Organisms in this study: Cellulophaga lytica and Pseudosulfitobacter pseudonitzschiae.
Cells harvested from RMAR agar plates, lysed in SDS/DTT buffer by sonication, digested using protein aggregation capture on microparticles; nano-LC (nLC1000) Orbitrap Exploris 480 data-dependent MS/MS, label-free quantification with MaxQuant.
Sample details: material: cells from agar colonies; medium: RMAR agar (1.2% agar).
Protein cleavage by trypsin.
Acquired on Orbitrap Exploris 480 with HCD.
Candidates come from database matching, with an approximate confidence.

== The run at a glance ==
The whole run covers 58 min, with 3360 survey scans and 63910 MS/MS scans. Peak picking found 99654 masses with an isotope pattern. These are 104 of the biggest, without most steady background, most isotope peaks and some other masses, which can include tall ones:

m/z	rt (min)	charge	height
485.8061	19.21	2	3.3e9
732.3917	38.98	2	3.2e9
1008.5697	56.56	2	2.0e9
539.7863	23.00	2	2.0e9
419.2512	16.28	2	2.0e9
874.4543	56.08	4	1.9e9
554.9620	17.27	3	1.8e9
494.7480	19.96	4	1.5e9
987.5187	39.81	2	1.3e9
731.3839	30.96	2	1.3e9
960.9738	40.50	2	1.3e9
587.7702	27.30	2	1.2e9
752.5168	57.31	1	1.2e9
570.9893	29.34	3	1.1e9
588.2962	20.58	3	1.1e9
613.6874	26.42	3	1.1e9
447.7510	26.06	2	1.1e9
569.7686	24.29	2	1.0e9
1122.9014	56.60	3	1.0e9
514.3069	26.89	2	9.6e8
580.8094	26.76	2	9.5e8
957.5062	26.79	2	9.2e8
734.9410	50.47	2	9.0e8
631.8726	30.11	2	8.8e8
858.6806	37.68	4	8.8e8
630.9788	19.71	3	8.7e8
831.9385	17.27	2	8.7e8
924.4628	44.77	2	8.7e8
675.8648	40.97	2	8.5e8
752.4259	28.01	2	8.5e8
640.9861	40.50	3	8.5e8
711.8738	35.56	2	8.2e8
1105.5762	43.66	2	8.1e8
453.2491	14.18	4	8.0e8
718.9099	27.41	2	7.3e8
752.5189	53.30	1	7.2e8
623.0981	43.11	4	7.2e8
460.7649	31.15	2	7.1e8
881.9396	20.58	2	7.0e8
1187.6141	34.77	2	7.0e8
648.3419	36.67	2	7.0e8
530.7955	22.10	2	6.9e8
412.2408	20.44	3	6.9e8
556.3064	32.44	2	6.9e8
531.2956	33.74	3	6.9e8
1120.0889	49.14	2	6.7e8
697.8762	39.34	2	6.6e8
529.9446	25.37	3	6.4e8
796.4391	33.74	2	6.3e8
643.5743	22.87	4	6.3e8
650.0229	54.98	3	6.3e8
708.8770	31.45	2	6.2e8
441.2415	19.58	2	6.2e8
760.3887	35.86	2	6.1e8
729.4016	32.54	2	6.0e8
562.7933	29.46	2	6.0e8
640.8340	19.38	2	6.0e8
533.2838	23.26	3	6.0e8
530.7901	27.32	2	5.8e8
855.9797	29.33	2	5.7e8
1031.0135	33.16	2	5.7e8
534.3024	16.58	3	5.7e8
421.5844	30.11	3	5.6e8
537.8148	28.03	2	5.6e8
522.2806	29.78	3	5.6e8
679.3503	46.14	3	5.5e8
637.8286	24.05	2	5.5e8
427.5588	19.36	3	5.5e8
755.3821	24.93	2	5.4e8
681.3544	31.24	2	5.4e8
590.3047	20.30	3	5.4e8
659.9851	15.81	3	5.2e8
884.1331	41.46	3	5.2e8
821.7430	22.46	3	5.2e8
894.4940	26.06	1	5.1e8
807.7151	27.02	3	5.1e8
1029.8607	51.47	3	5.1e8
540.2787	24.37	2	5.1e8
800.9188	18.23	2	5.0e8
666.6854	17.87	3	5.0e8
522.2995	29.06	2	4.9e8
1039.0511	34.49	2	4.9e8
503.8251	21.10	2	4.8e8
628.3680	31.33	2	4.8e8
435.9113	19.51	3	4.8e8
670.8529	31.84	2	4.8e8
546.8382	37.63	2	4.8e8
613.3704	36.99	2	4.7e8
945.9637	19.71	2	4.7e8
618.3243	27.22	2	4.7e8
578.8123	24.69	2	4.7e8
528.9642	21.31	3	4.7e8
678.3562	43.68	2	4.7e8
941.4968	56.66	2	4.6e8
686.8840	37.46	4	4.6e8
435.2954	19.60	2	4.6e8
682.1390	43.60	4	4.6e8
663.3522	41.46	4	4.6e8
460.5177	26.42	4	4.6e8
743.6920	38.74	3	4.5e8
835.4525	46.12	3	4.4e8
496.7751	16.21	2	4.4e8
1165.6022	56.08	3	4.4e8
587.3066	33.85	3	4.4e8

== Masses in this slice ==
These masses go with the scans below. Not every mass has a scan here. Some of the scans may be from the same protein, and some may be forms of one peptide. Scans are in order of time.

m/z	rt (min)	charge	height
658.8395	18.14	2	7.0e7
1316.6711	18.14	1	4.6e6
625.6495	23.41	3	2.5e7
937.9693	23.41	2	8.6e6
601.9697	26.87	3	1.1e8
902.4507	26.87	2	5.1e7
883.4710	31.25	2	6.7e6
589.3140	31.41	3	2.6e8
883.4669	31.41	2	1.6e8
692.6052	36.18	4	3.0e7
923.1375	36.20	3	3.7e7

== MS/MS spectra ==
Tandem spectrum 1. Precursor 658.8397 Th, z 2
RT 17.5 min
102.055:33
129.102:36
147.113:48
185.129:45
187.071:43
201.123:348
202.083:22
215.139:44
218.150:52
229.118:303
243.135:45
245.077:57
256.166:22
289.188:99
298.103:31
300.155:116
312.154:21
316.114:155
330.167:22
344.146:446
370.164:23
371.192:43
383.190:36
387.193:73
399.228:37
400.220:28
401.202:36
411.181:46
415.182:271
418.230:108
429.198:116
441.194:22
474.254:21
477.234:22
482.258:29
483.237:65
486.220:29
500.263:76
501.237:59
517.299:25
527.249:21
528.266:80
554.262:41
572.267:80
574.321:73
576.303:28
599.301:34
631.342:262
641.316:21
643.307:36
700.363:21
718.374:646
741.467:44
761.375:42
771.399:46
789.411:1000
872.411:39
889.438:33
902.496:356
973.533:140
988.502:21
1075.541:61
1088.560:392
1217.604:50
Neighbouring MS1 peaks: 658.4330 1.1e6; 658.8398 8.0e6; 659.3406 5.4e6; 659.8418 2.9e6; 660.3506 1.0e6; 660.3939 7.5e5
Peak annotations: 102.055 -> E immonium | 129.102 -> y(1)-H2O | 147.113 -> y(1) | 185.129 -> int AL | 187.071 -> int DA | 201.123 -> a(2) | 202.083 -> int SGG | 218.150 -> y(2) | 229.118 -> b(2) | 245.077 -> int ED | 256.166 -> int ALA | 289.188 -> y(3) | 298.103 -> int EDA-H2O | 300.155 -> int DAL | 316.114 -> int EDA | 344.146 -> b(3) | 371.192 -> int DALA | 400.220 -> y(4)-H2O | 401.202 -> y(4)-NH3 | 415.182 -> b(4) | 418.230 -> y(4) | 429.198 -> int EDAL | 517.299 -> y(5) | 528.266 -> b(5) | 574.321 -> y(6) | 599.301 -> b(6) | 631.342 -> y(7) | 700.363 -> y(8)-H2O | 718.374 -> y(8) | 771.399 -> y(9)-H2O | 789.411 -> y(9) | 902.496 -> y(10) | 973.533 -> y(11) | 1088.560 -> y(12) | 1217.604 -> y(13)
Best candidate: VEDALASGGVEAAK
Confidence: 99%

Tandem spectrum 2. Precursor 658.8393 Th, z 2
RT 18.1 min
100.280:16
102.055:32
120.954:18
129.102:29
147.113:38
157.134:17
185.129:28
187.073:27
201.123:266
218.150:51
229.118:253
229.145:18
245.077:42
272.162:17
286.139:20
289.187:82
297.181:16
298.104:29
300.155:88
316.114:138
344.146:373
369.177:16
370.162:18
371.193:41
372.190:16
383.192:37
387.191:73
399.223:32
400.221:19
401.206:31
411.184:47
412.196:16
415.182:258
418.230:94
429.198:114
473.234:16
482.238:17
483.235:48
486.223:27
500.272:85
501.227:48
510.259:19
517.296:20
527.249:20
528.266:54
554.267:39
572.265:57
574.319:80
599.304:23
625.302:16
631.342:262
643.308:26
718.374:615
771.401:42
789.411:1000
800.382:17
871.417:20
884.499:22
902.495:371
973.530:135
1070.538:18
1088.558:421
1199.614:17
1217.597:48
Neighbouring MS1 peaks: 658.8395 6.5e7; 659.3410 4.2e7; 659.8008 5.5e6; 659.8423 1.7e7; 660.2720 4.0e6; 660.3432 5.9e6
The same precursor as scan 1. Shared peaks include scan 1's y(6), y(7), y(8), y(9), y(10), y(11), y(12) and y(13).
Peak annotations: 102.055 -> E immonium | 129.102 -> y(1)-H2O | 147.113 -> y(1) | 157.134 -> int AL-CO | 185.129 -> int AL | 187.073 -> int DA | 201.123 -> a(2) | 218.150 -> y(2) | 229.118 -> b(2) | 245.077 -> int ED | 272.162 -> y(3)-NH3 | 286.139 -> int GVE | 289.187 -> y(3) | 298.104 -> int EDA-H2O | 300.155 -> int DAL | 316.114 -> int EDA | 344.146 -> b(3) | 371.193 -> int DALA | 400.221 -> y(4)-H2O | 401.206 -> y(4)-NH3 | 415.182 -> b(4) | 418.230 -> y(4) | 429.198 -> int EDAL | 500.272 -> y(5)-NH3 | 510.259 -> b(5)-H2O | 517.296 -> y(5) | 528.266 -> b(5) | 574.319 -> y(6) | 599.304 -> b(6) | 631.342 -> y(7) | 718.374 -> y(8) | 771.401 -> y(9)-H2O | 789.411 -> y(9) | 800.382 -> b(9) | 902.495 -> y(10) | 973.530 -> y(11) | 1070.538 -> y(12)-H2O | 1088.558 -> y(12) | 1217.597 -> y(13)
Best candidate: VEDALASGGVEAAK
Confidence: 99%

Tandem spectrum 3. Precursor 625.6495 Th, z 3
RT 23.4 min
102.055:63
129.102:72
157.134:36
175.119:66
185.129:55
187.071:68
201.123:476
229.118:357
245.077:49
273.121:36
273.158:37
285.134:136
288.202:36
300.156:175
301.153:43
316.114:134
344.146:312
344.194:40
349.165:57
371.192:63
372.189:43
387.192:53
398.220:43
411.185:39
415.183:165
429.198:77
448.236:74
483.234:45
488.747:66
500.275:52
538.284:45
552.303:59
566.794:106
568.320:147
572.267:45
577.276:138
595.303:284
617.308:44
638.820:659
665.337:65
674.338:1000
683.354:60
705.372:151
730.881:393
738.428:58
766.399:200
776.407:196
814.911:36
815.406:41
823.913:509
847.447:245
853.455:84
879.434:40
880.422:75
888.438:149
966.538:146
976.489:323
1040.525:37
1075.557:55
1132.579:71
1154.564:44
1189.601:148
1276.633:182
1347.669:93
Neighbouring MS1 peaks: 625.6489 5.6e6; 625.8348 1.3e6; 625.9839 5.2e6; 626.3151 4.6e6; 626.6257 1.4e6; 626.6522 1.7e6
Compared with scan 1, this peptide measures about 558.26 Da heavier. Recurring here: scan 1's b(2), b(3) and b(4). Moved by the same mass: scan 1's y(1) to 705.372 (y(5) here), y(2) to 776.407 (y(6) here), y(3) to 847.447 (y(7) here), y(4) to 976.489 (y(8) here), y(5) to 1075.557 (y(9) here).
Peak annotations: 102.055 -> E immonium | 157.134 -> int AL-CO | 175.119 -> y(1) | 185.129 -> int AL | 187.071 -> int DA | 201.123 -> a(2) | 229.118 -> b(2) | 245.077 -> int ED | 273.121 -> int ASGG | 300.156 -> int DAL | 301.153 -> int SGGV | 316.114 -> int EDA | 344.146 -> b(3) | 349.165 -> y(2) | 371.192 -> int DALA | 415.183 -> b(4) | 429.198 -> int EDAL | 448.236 -> y(3) | 488.747 -> y(8)^2 | 538.284 -> y(9)^2 | 566.794 -> y(10)^2 | 577.276 -> y(4) | 595.303 -> y(11)^2 | 638.820 -> y(12)^2 | 665.337 -> y(13)-H2O^2 | 674.338 -> y(13)^2 | 705.372 -> y(5) | 730.881 -> y(14)^2 | 766.399 -> y(15)^2 | 776.407 -> y(6) | 814.911 -> y(16)-H2O^2 | 815.406 -> y(16)-NH3^2 | 823.913 -> y(16)^2 | 847.447 -> y(7) | 879.434 -> y(17)-H2O^2 | 888.438 -> y(17)^2 | 976.489 -> y(8) | 1075.557 -> y(9) | 1132.579 -> y(10) | 1189.601 -> y(11) | 1276.633 -> y(12) | 1347.669 -> y(13)
Best candidate: VEDALASGGVEAAKEVC[+71.0371]R
Confidence: 90%
Looks chimeric with: FHLDGIPPAQR (2+), giving 285.134 -> b(2) | 398.220 -> b(3) | 568.320 -> y(5) | 683.354 -> b(6) | 738.428 -> y(7) | 853.455 -> y(8) | 966.538 -> y(9)

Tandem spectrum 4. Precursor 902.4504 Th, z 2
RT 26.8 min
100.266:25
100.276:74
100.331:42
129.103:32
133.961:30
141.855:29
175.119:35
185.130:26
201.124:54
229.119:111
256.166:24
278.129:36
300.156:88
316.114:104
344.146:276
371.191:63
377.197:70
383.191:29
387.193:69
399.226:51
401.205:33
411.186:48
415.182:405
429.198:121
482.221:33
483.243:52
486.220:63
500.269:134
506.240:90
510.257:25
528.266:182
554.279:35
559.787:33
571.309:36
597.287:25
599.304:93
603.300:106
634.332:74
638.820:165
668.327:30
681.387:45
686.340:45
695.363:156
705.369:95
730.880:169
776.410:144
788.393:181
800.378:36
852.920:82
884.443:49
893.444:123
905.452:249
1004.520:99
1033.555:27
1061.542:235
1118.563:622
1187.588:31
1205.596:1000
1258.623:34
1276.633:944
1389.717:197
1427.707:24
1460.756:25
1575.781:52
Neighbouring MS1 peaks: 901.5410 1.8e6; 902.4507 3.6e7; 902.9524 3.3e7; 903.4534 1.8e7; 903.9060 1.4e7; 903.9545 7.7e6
Relative to scan 3, the neutral mass is about 71.04 Da lighter. Shared peaks include that scan's b(2), b(3), b(4) and y(1). Shifted by that mass: scan 3's y(2) to 278.129, y(3) to 377.197, y(4) to 506.240, y(5) to 634.332, y(6) to 705.369.
Peak annotations: 175.119 -> y(1) | 185.130 -> int AL | 201.124 -> a(2) | 229.119 -> b(2) | 256.166 -> int ALA | 278.129 -> y(2) | 300.156 -> int DAL | 316.114 -> int EDA | 344.146 -> b(3) | 371.191 -> int DALA | 377.197 -> y(3) | 415.182 -> b(4) | 429.198 -> int EDAL | 500.269 -> a(5) | 506.240 -> y(4) | 510.257 -> b(5)-H2O | 528.266 -> b(5) | 559.787 -> y(11)^2 | 571.309 -> a(6) | 599.304 -> b(6) | 603.300 -> y(12)^2 | 634.332 -> y(5) | 638.820 -> y(13)^2 | 668.327 -> b(7)-H2O | 686.340 -> b(7) | 695.363 -> y(14)^2 | 705.369 -> y(6) | 730.880 -> y(15)^2 | 776.410 -> y(7) | 788.393 -> y(16)^2 | 800.378 -> b(9) | 852.920 -> y(17)^2 | 893.444 -> precursor-H2O^2 | 905.452 -> y(8) | 1004.520 -> y(9) | 1061.542 -> y(10) | 1118.563 -> y(11) | 1187.588 -> y(12)-H2O | 1205.596 -> y(12) | 1258.623 -> y(13)-H2O | 1276.633 -> y(13) | 1389.717 -> y(14) | 1427.707 -> b(15) | 1460.756 -> y(15) | 1575.781 -> y(16)
Best candidate: VEDALASGGVEAAKEVCR
Confidence: 90%

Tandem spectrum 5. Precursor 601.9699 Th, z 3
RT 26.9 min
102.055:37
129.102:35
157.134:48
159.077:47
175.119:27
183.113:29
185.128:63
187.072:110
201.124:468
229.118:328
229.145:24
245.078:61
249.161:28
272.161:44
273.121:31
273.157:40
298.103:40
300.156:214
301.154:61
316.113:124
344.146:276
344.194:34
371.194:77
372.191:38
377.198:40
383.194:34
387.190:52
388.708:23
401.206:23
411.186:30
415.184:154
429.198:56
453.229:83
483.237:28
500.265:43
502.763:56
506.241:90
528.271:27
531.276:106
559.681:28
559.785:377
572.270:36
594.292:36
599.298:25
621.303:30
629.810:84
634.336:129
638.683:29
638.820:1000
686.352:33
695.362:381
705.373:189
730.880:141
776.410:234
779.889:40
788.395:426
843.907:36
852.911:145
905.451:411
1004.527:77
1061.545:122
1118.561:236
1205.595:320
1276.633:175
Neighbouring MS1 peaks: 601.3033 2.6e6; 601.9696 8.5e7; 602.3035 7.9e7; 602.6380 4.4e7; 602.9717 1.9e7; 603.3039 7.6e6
The same neutral mass as scan 4, at another charge and at about the same time. The peaks in common include that scan's y(11)^2, y(12), y(13), y(13)^2, y(14)^2, y(15)^2, y(16)^2 and y(17)^2.
Peak annotations: 102.055 -> E immonium | 157.134 -> int AL-CO | 159.077 -> int AS | 175.119 -> y(1) | 185.128 -> int AL | 187.072 -> int DA | 201.124 -> a(2) | 229.118 -> b(2) | 245.078 -> int ED | 272.161 -> int LAS | 273.121 -> int ASGG | 298.103 -> int EDA-H2O | 300.156 -> int DAL | 316.113 -> int EDA | 344.146 -> b(3) | 371.194 -> int DALA | 377.198 -> y(3) | 387.190 -> a(4) | 388.708 -> y(7)^2 | 415.184 -> b(4) | 429.198 -> int EDAL | 453.229 -> y(8)^2 | 502.763 -> y(9)^2 | 506.241 -> y(4) | 528.271 -> b(5) | 531.276 -> y(10)^2 | 559.785 -> y(11)^2 | 594.292 -> y(12)-H2O^2 | 629.810 -> y(13)-H2O^2 | 634.336 -> y(5) | 638.820 -> y(13)^2 | 686.352 -> y(14)-H2O^2 | 695.362 -> y(14)^2 | 705.373 -> y(6) | 730.880 -> y(15)^2 | 776.410 -> y(7) | 779.889 -> y(16)-NH3^2 | 788.395 -> y(16)^2 | 843.907 -> y(17)-H2O^2 | 852.911 -> y(17)^2 | 905.451 -> y(8) | 1004.527 -> y(9) | 1061.545 -> y(10) | 1118.561 -> y(11) | 1205.595 -> y(12) | 1276.633 -> y(13)
Best candidate: VEDALASGGVEAAKEVCR
Confidence: 90%

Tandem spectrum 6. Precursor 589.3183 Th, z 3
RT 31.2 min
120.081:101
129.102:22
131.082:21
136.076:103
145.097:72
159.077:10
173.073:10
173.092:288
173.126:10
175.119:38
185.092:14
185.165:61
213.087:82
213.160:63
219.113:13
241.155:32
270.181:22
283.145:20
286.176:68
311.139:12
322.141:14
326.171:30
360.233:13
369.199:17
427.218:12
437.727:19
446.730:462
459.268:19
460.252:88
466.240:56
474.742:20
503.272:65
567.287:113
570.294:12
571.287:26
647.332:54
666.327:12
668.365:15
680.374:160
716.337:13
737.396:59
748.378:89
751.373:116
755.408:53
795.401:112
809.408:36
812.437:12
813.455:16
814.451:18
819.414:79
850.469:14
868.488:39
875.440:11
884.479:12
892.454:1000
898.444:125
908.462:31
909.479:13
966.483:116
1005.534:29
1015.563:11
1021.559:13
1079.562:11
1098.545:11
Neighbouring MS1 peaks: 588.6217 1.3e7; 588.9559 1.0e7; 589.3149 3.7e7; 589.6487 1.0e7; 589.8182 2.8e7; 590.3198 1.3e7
Peak annotations: 120.081 -> F immonium | 136.076 -> Y immonium | 175.119 -> y(1) | 369.199 -> b(8)-H2O^2 | 460.252 -> y(4) | 570.294 -> y(5)-H2O | 571.287 -> y(5)-NH3 | 668.365 -> b(7) | 737.396 -> b(8)-H2O | 751.373 -> y(6) | 755.408 -> b(8) | 850.469 -> b(9)-H2O | 868.488 -> b(9) | 898.444 -> y(7) | 1015.563 -> b(10)
Best candidate: NTKGPVASIFYQGLDR
Confidence: 90%
Looks chimeric with: TAIPDITGSFR (2+), giving 173.092 -> b(2) | 286.176 -> b(3) | 466.240 -> y(4) | 567.287 -> y(5) | 680.374 -> y(6) | 795.401 -> y(7) | 892.454 -> y(8) | 1005.534 -> y(9)

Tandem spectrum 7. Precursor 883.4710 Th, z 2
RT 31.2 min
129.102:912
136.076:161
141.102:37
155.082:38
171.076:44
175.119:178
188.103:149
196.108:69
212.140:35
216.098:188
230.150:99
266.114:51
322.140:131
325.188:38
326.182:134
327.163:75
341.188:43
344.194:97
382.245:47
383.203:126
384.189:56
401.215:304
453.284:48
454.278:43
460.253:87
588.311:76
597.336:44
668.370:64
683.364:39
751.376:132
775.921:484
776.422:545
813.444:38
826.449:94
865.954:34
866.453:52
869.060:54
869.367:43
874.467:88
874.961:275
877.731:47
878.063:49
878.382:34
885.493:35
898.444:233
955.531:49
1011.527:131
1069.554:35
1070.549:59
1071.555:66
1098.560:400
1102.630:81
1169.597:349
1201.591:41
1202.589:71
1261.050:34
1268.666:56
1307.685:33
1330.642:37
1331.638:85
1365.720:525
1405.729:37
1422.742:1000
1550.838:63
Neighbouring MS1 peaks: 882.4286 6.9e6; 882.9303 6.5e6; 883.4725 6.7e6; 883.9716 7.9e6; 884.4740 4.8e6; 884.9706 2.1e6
Same neutral mass as scan 6, at another charge and at about the same time. Recurring here: that scan's b(7), y(1), y(4), y(6) and y(7).
Peak annotations: 136.076 -> Y immonium | 155.082 -> int GP | 175.119 -> y(1) | 188.103 -> a(2) | 212.140 -> int TK-H2O | 216.098 -> b(2) | 230.150 -> int TK | 325.188 -> int GPVA | 326.182 -> b(3)-H2O | 327.163 -> b(3)-NH3 | 344.194 -> b(3) | 382.245 -> int KGPV | 383.203 -> b(4)-H2O | 384.189 -> b(4)-NH3 | 401.215 -> b(4) | 460.253 -> y(4) | 588.311 -> y(5) | 597.336 -> b(6) | 668.370 -> b(7) | 683.364 -> y(12)^2 | 751.376 -> y(6) | 775.921 -> y(14)^2 | 776.422 -> y(14)^2 M+1 | 826.449 -> y(15)^2 | 874.467 -> precursor-H2O^2 | 874.961 -> precursor-NH3^2 | 898.444 -> y(7) | 1011.527 -> y(8) | 1098.560 -> y(9) | 1169.597 -> y(10) | 1268.666 -> y(11) | 1365.720 -> y(12) | 1422.742 -> y(13) | 1550.838 -> y(14)
Best candidate: NTKGPVASIFYQGLDR
Confidence: 99%

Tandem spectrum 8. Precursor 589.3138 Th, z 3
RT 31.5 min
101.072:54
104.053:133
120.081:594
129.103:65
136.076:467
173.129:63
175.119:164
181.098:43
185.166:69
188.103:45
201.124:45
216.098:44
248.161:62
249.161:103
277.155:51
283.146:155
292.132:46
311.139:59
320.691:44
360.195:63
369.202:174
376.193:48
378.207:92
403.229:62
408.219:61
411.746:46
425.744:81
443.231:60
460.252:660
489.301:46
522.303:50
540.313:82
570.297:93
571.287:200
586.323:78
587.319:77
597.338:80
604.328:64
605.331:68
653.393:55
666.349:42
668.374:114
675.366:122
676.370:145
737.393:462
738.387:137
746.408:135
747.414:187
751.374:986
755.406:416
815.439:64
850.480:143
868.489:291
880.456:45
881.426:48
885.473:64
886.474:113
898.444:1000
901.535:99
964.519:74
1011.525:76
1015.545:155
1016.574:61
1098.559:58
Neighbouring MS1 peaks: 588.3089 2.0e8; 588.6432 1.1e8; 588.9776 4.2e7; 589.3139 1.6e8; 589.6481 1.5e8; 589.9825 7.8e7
Same neutral mass as scan 7, in a different charge state and at about the same time. Shared peaks include scan 7's b(6), b(7), y(1), y(4), y(6), y(7), y(8) and y(9).
Peak annotations: 101.072 -> Q immonium | 120.081 -> F immonium | 136.076 -> Y immonium | 173.129 -> int SI-CO | 175.119 -> y(1) | 188.103 -> a(2) | 201.124 -> int SI | 216.098 -> b(2) | 283.146 -> int FY-CO | 311.139 -> int FY | 369.202 -> b(8)-H2O^2 | 376.193 -> y(6)^2 | 378.207 -> b(8)^2 | 403.229 -> y(3) | 425.744 -> b(9)-H2O^2 | 460.252 -> y(4) | 570.297 -> y(5)-H2O | 571.287 -> y(5)-NH3 | 597.338 -> b(6) | 668.374 -> b(7) | 737.393 -> b(8)-H2O | 751.374 -> y(6) | 755.406 -> b(8) | 850.480 -> b(9)-H2O | 868.489 -> b(9) | 898.444 -> y(7) | 1011.525 -> y(8) | 1098.559 -> y(9)
Best candidate: NTKGPVASIFYQGLDR
Confidence: 99%

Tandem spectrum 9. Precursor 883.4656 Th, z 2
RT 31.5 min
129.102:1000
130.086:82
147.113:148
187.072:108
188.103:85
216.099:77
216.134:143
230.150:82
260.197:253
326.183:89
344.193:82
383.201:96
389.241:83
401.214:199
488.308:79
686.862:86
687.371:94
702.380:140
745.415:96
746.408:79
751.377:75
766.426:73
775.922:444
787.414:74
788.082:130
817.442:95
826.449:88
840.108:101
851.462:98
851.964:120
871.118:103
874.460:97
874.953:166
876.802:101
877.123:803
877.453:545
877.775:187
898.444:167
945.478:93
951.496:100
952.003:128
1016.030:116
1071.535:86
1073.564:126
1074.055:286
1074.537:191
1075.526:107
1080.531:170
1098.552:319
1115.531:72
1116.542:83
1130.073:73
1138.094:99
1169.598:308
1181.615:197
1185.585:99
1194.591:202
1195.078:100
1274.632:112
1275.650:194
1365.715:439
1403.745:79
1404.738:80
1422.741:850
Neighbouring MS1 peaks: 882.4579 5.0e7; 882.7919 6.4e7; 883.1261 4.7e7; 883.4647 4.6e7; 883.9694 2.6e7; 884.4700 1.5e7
Same neutral mass as scan 8, in a different charge state and at about the same time. The peaks in common include that scan's b(2), y(6), y(7) and y(9).
Peak annotations: 188.103 -> a(2) | 216.099 -> b(2) | 326.183 -> b(3)-H2O | 344.193 -> b(3) | 383.201 -> b(4)-H2O | 401.214 -> b(4) | 751.377 -> y(6) | 775.922 -> y(14)^2 | 817.442 -> y(15)-H2O^2 | 826.449 -> y(15)^2 | 851.462 -> b(9)-NH3 | 874.460 -> precursor-H2O^2 | 874.953 -> precursor-NH3^2 | 898.444 -> y(7) | 1098.552 -> y(9) | 1169.598 -> y(10) | 1365.715 -> y(12) | 1404.738 -> y(13)-H2O | 1422.741 -> y(13)
Best candidate: NTKGPVASIFYQGLDR
Confidence: 99%

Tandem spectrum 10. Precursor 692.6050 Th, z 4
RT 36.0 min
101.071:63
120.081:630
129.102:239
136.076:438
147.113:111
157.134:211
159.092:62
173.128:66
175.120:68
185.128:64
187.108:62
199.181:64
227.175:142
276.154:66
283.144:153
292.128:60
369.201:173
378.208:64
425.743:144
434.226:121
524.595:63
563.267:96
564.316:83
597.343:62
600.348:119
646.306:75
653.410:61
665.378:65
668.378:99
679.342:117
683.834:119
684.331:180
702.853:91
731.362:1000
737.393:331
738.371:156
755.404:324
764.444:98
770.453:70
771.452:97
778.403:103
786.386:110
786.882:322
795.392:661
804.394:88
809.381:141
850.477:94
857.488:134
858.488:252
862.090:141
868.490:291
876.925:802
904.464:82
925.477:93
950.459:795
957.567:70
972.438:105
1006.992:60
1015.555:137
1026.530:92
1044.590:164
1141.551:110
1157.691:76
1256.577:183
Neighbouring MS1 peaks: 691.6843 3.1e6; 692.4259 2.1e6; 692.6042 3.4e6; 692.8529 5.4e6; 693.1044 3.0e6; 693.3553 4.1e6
Relative to scan 6, the neutral mass is about 1001.46 Da heavier. The peaks in common include that scan's b(7), b(8), b(9) and b(10).
Peak annotations: 101.071 -> Q immonium | 120.081 -> F immonium | 129.102 -> y(1)-H2O | 136.076 -> Y immonium | 147.113 -> y(1) | 276.154 -> y(2) | 292.128 -> int YQ | 369.201 -> b(8)-H2O^2 | 378.208 -> b(8)^2 | 425.743 -> b(9)-H2O^2 | 434.226 -> y(4) | 563.267 -> y(5) | 597.343 -> b(6) | 646.306 -> y(12)^2 | 668.378 -> b(7) | 702.853 -> y(13)^2 | 731.362 -> y(14)^2 | 737.393 -> b(8)-H2O | 738.371 -> b(8)-NH3 | 755.404 -> b(8) | 786.386 -> y(15)-H2O^2 | 786.882 -> y(15)-NH3^2 | 795.392 -> y(15)^2 | 850.477 -> b(9)-H2O | 868.490 -> b(9) | 876.925 -> y(16)^2 | 950.459 -> y(17)^2 | 1006.992 -> y(18)^2 | 1015.555 -> b(10)
Best candidate: NTKGPVASIFYQGLDRAGESIESAEK
Confidence: 99%

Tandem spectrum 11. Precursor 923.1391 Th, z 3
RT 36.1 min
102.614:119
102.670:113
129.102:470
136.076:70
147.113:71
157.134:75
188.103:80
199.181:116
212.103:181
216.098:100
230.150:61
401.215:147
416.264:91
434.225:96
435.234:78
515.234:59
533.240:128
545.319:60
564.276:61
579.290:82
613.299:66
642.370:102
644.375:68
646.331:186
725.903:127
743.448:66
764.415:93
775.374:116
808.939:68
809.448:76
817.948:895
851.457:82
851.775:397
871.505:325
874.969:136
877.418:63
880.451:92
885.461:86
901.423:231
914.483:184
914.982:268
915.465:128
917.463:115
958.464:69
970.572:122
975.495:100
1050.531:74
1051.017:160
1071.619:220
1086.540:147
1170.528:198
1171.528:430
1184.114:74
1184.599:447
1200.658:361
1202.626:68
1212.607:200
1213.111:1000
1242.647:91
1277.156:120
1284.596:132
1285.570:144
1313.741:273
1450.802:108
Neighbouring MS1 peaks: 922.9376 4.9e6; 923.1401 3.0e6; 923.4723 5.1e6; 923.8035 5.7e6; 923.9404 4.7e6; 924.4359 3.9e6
Peak annotations: 129.102 -> y(1)-H2O | 136.076 -> Y immonium | 147.113 -> y(1) | 188.103 -> a(2) | 216.098 -> b(2) | 401.215 -> b(4) | 434.225 -> y(4) | 851.457 -> b(9)-NH3 | 917.463 -> precursor-NH3^3 | 1212.607 -> y(23)^2
Best candidate: NTKGPVASIFYQGLDRAGESIESAEK
Confidence: 60%

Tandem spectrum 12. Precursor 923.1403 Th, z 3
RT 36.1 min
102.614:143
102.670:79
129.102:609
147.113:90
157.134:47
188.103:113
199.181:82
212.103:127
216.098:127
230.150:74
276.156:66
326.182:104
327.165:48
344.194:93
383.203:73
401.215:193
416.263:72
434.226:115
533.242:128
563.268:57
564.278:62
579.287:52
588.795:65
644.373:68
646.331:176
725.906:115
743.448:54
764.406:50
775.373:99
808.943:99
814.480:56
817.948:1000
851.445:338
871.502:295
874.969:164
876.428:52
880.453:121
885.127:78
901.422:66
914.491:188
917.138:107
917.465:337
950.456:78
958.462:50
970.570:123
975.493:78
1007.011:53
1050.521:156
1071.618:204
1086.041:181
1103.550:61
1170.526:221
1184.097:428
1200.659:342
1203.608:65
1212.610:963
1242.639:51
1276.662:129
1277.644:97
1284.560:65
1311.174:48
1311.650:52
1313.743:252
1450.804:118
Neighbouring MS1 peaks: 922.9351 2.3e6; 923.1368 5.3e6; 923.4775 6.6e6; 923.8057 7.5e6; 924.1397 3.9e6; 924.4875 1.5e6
The same neutral mass as scan 10, at another charge and at about the same time. Shared peaks include scan 10's y(1), y(2), y(4), y(5), y(17)^2 and y(18)^2.
Peak annotations: 129.102 -> y(1)-H2O | 147.113 -> y(1) | 188.103 -> a(2) | 216.098 -> b(2) | 276.156 -> y(2) | 326.182 -> b(3)-H2O | 327.165 -> b(3)-NH3 | 344.194 -> b(3) | 383.203 -> b(4)-H2O | 401.215 -> b(4) | 434.226 -> y(4) | 563.268 -> y(5) | 588.795 -> y(11)^2 | 851.445 -> y(24)^3 | 885.127 -> y(25)^3 | 917.138 -> precursor-H2O^3 | 917.465 -> precursor-NH3^3 | 950.456 -> y(17)^2 | 1007.011 -> y(18)^2 | 1050.521 -> y(19)^2 | 1086.041 -> y(20)^2 | 1184.097 -> y(22)^2 | 1203.608 -> y(23)-H2O^2 | 1212.610 -> y(23)^2 | 1276.662 -> y(24)^2
Best candidate: NTKGPVASIFYQGLDRAGESIESAEK
Confidence: 90%

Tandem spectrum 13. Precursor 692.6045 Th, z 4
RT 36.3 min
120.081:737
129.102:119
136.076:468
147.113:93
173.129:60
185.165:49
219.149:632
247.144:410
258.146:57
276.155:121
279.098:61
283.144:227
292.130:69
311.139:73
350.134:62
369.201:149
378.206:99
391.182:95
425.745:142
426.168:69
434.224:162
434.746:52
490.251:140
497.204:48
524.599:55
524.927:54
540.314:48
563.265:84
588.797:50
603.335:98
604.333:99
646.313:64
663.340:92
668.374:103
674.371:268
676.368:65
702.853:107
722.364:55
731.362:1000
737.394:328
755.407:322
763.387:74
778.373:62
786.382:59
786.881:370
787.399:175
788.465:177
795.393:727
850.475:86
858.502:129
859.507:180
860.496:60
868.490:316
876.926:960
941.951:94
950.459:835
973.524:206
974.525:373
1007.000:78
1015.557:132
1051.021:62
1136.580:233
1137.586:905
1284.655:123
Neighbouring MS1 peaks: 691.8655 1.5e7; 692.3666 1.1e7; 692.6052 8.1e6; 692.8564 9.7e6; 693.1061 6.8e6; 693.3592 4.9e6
The same precursor as scan 10 and at about the same time. Shared peaks include scan 10's y(5), y(12)^2, y(13)^2, y(14)^2, y(15)^2, y(16)^2, y(17)^2 and y(18)^2.
Peak annotations: 120.081 -> F immonium | 129.102 -> y(1)-H2O | 136.076 -> Y immonium | 147.113 -> y(1) | 258.146 -> y(2)-H2O | 276.155 -> y(2) | 283.144 -> int FY-CO | 292.130 -> int YQ | 311.139 -> int FY | 369.201 -> b(8)-H2O^2 | 378.206 -> b(8)^2 | 425.745 -> b(9)-H2O^2 | 434.224 -> y(4) | 434.746 -> b(9)^2 | 563.265 -> y(5) | 588.797 -> y(11)^2 | 646.313 -> y(12)^2 | 668.374 -> b(7) | 702.853 -> y(13)^2 | 722.364 -> y(14)-H2O^2 | 731.362 -> y(14)^2 | 737.394 -> b(8)-H2O | 755.407 -> b(8) | 763.387 -> y(7) | 786.382 -> y(15)-H2O^2 | 786.881 -> y(15)-NH3^2 | 787.399 -> b(15)-H2O^2 | 795.393 -> y(15)^2 | 850.475 -> b(9)-H2O | 868.490 -> b(9) | 876.926 -> y(16)^2 | 941.951 -> y(17)-NH3^2 | 950.459 -> y(17)^2 | 1007.000 -> y(18)^2 | 1015.557 -> b(10)
Best candidate: NTKGPVASIFYQGLDRAGESIESAEK
Confidence: 99%
Looks chimeric with: VFYDAIAIVDEK (2+), giving 247.144 -> b(2) | 391.182 -> y(3) | 490.251 -> y(4) | 603.335 -> y(5) | 674.371 -> y(6) | 973.524 -> y(9) | 1136.580 -> y(10)

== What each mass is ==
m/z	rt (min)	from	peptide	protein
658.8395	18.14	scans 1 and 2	VEDALASGGVEAAK	MotA/TolQ/ExbB proton channel (F0RC15)
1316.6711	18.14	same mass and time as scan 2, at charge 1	VEDALASGGVEAAK	MotA/TolQ/ExbB proton channel (F0RC15)
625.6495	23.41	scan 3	VEDALASGGVEAAKEVC[+71.0371]R	MotA/TolQ/ExbB proton channel (F0RC15)
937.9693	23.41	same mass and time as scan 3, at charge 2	VEDALASGGVEAAKEVC[+71.0371]R	MotA/TolQ/ExbB proton channel (F0RC15)
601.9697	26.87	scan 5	VEDALASGGVEAAKEVCR	MotA/TolQ/ExbB proton channel (F0RC15)
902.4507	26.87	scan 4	VEDALASGGVEAAKEVCR	MotA/TolQ/ExbB proton channel (F0RC15)
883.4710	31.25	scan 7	NTKGPVASIFYQGLDR	MotA/TolQ/ExbB proton channel (F0RC15)
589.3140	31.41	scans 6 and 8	NTKGPVASIFYQGLDR	MotA/TolQ/ExbB proton channel (F0RC15)
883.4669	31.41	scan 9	NTKGPVASIFYQGLDR	MotA/TolQ/ExbB proton channel (F0RC15)
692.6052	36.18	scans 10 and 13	NTKGPVASIFYQGLDRAGESIESAEK	MotA/TolQ/ExbB proton channel (F0RC15)
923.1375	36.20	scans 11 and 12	NTKGPVASIFYQGLDRAGESIESAEK	MotA/TolQ/ExbB proton channel (F0RC15)

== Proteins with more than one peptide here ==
- Scans 1, 2, 3, 4, 5, 6, 7, 8, 9, 10, 12 and 13: 4 peptides of MotA/TolQ/ExbB proton channel (Celly_1826, F0RC15). These scans cover residues 90-133 of its 245 residues. Scan 11 may belong here too.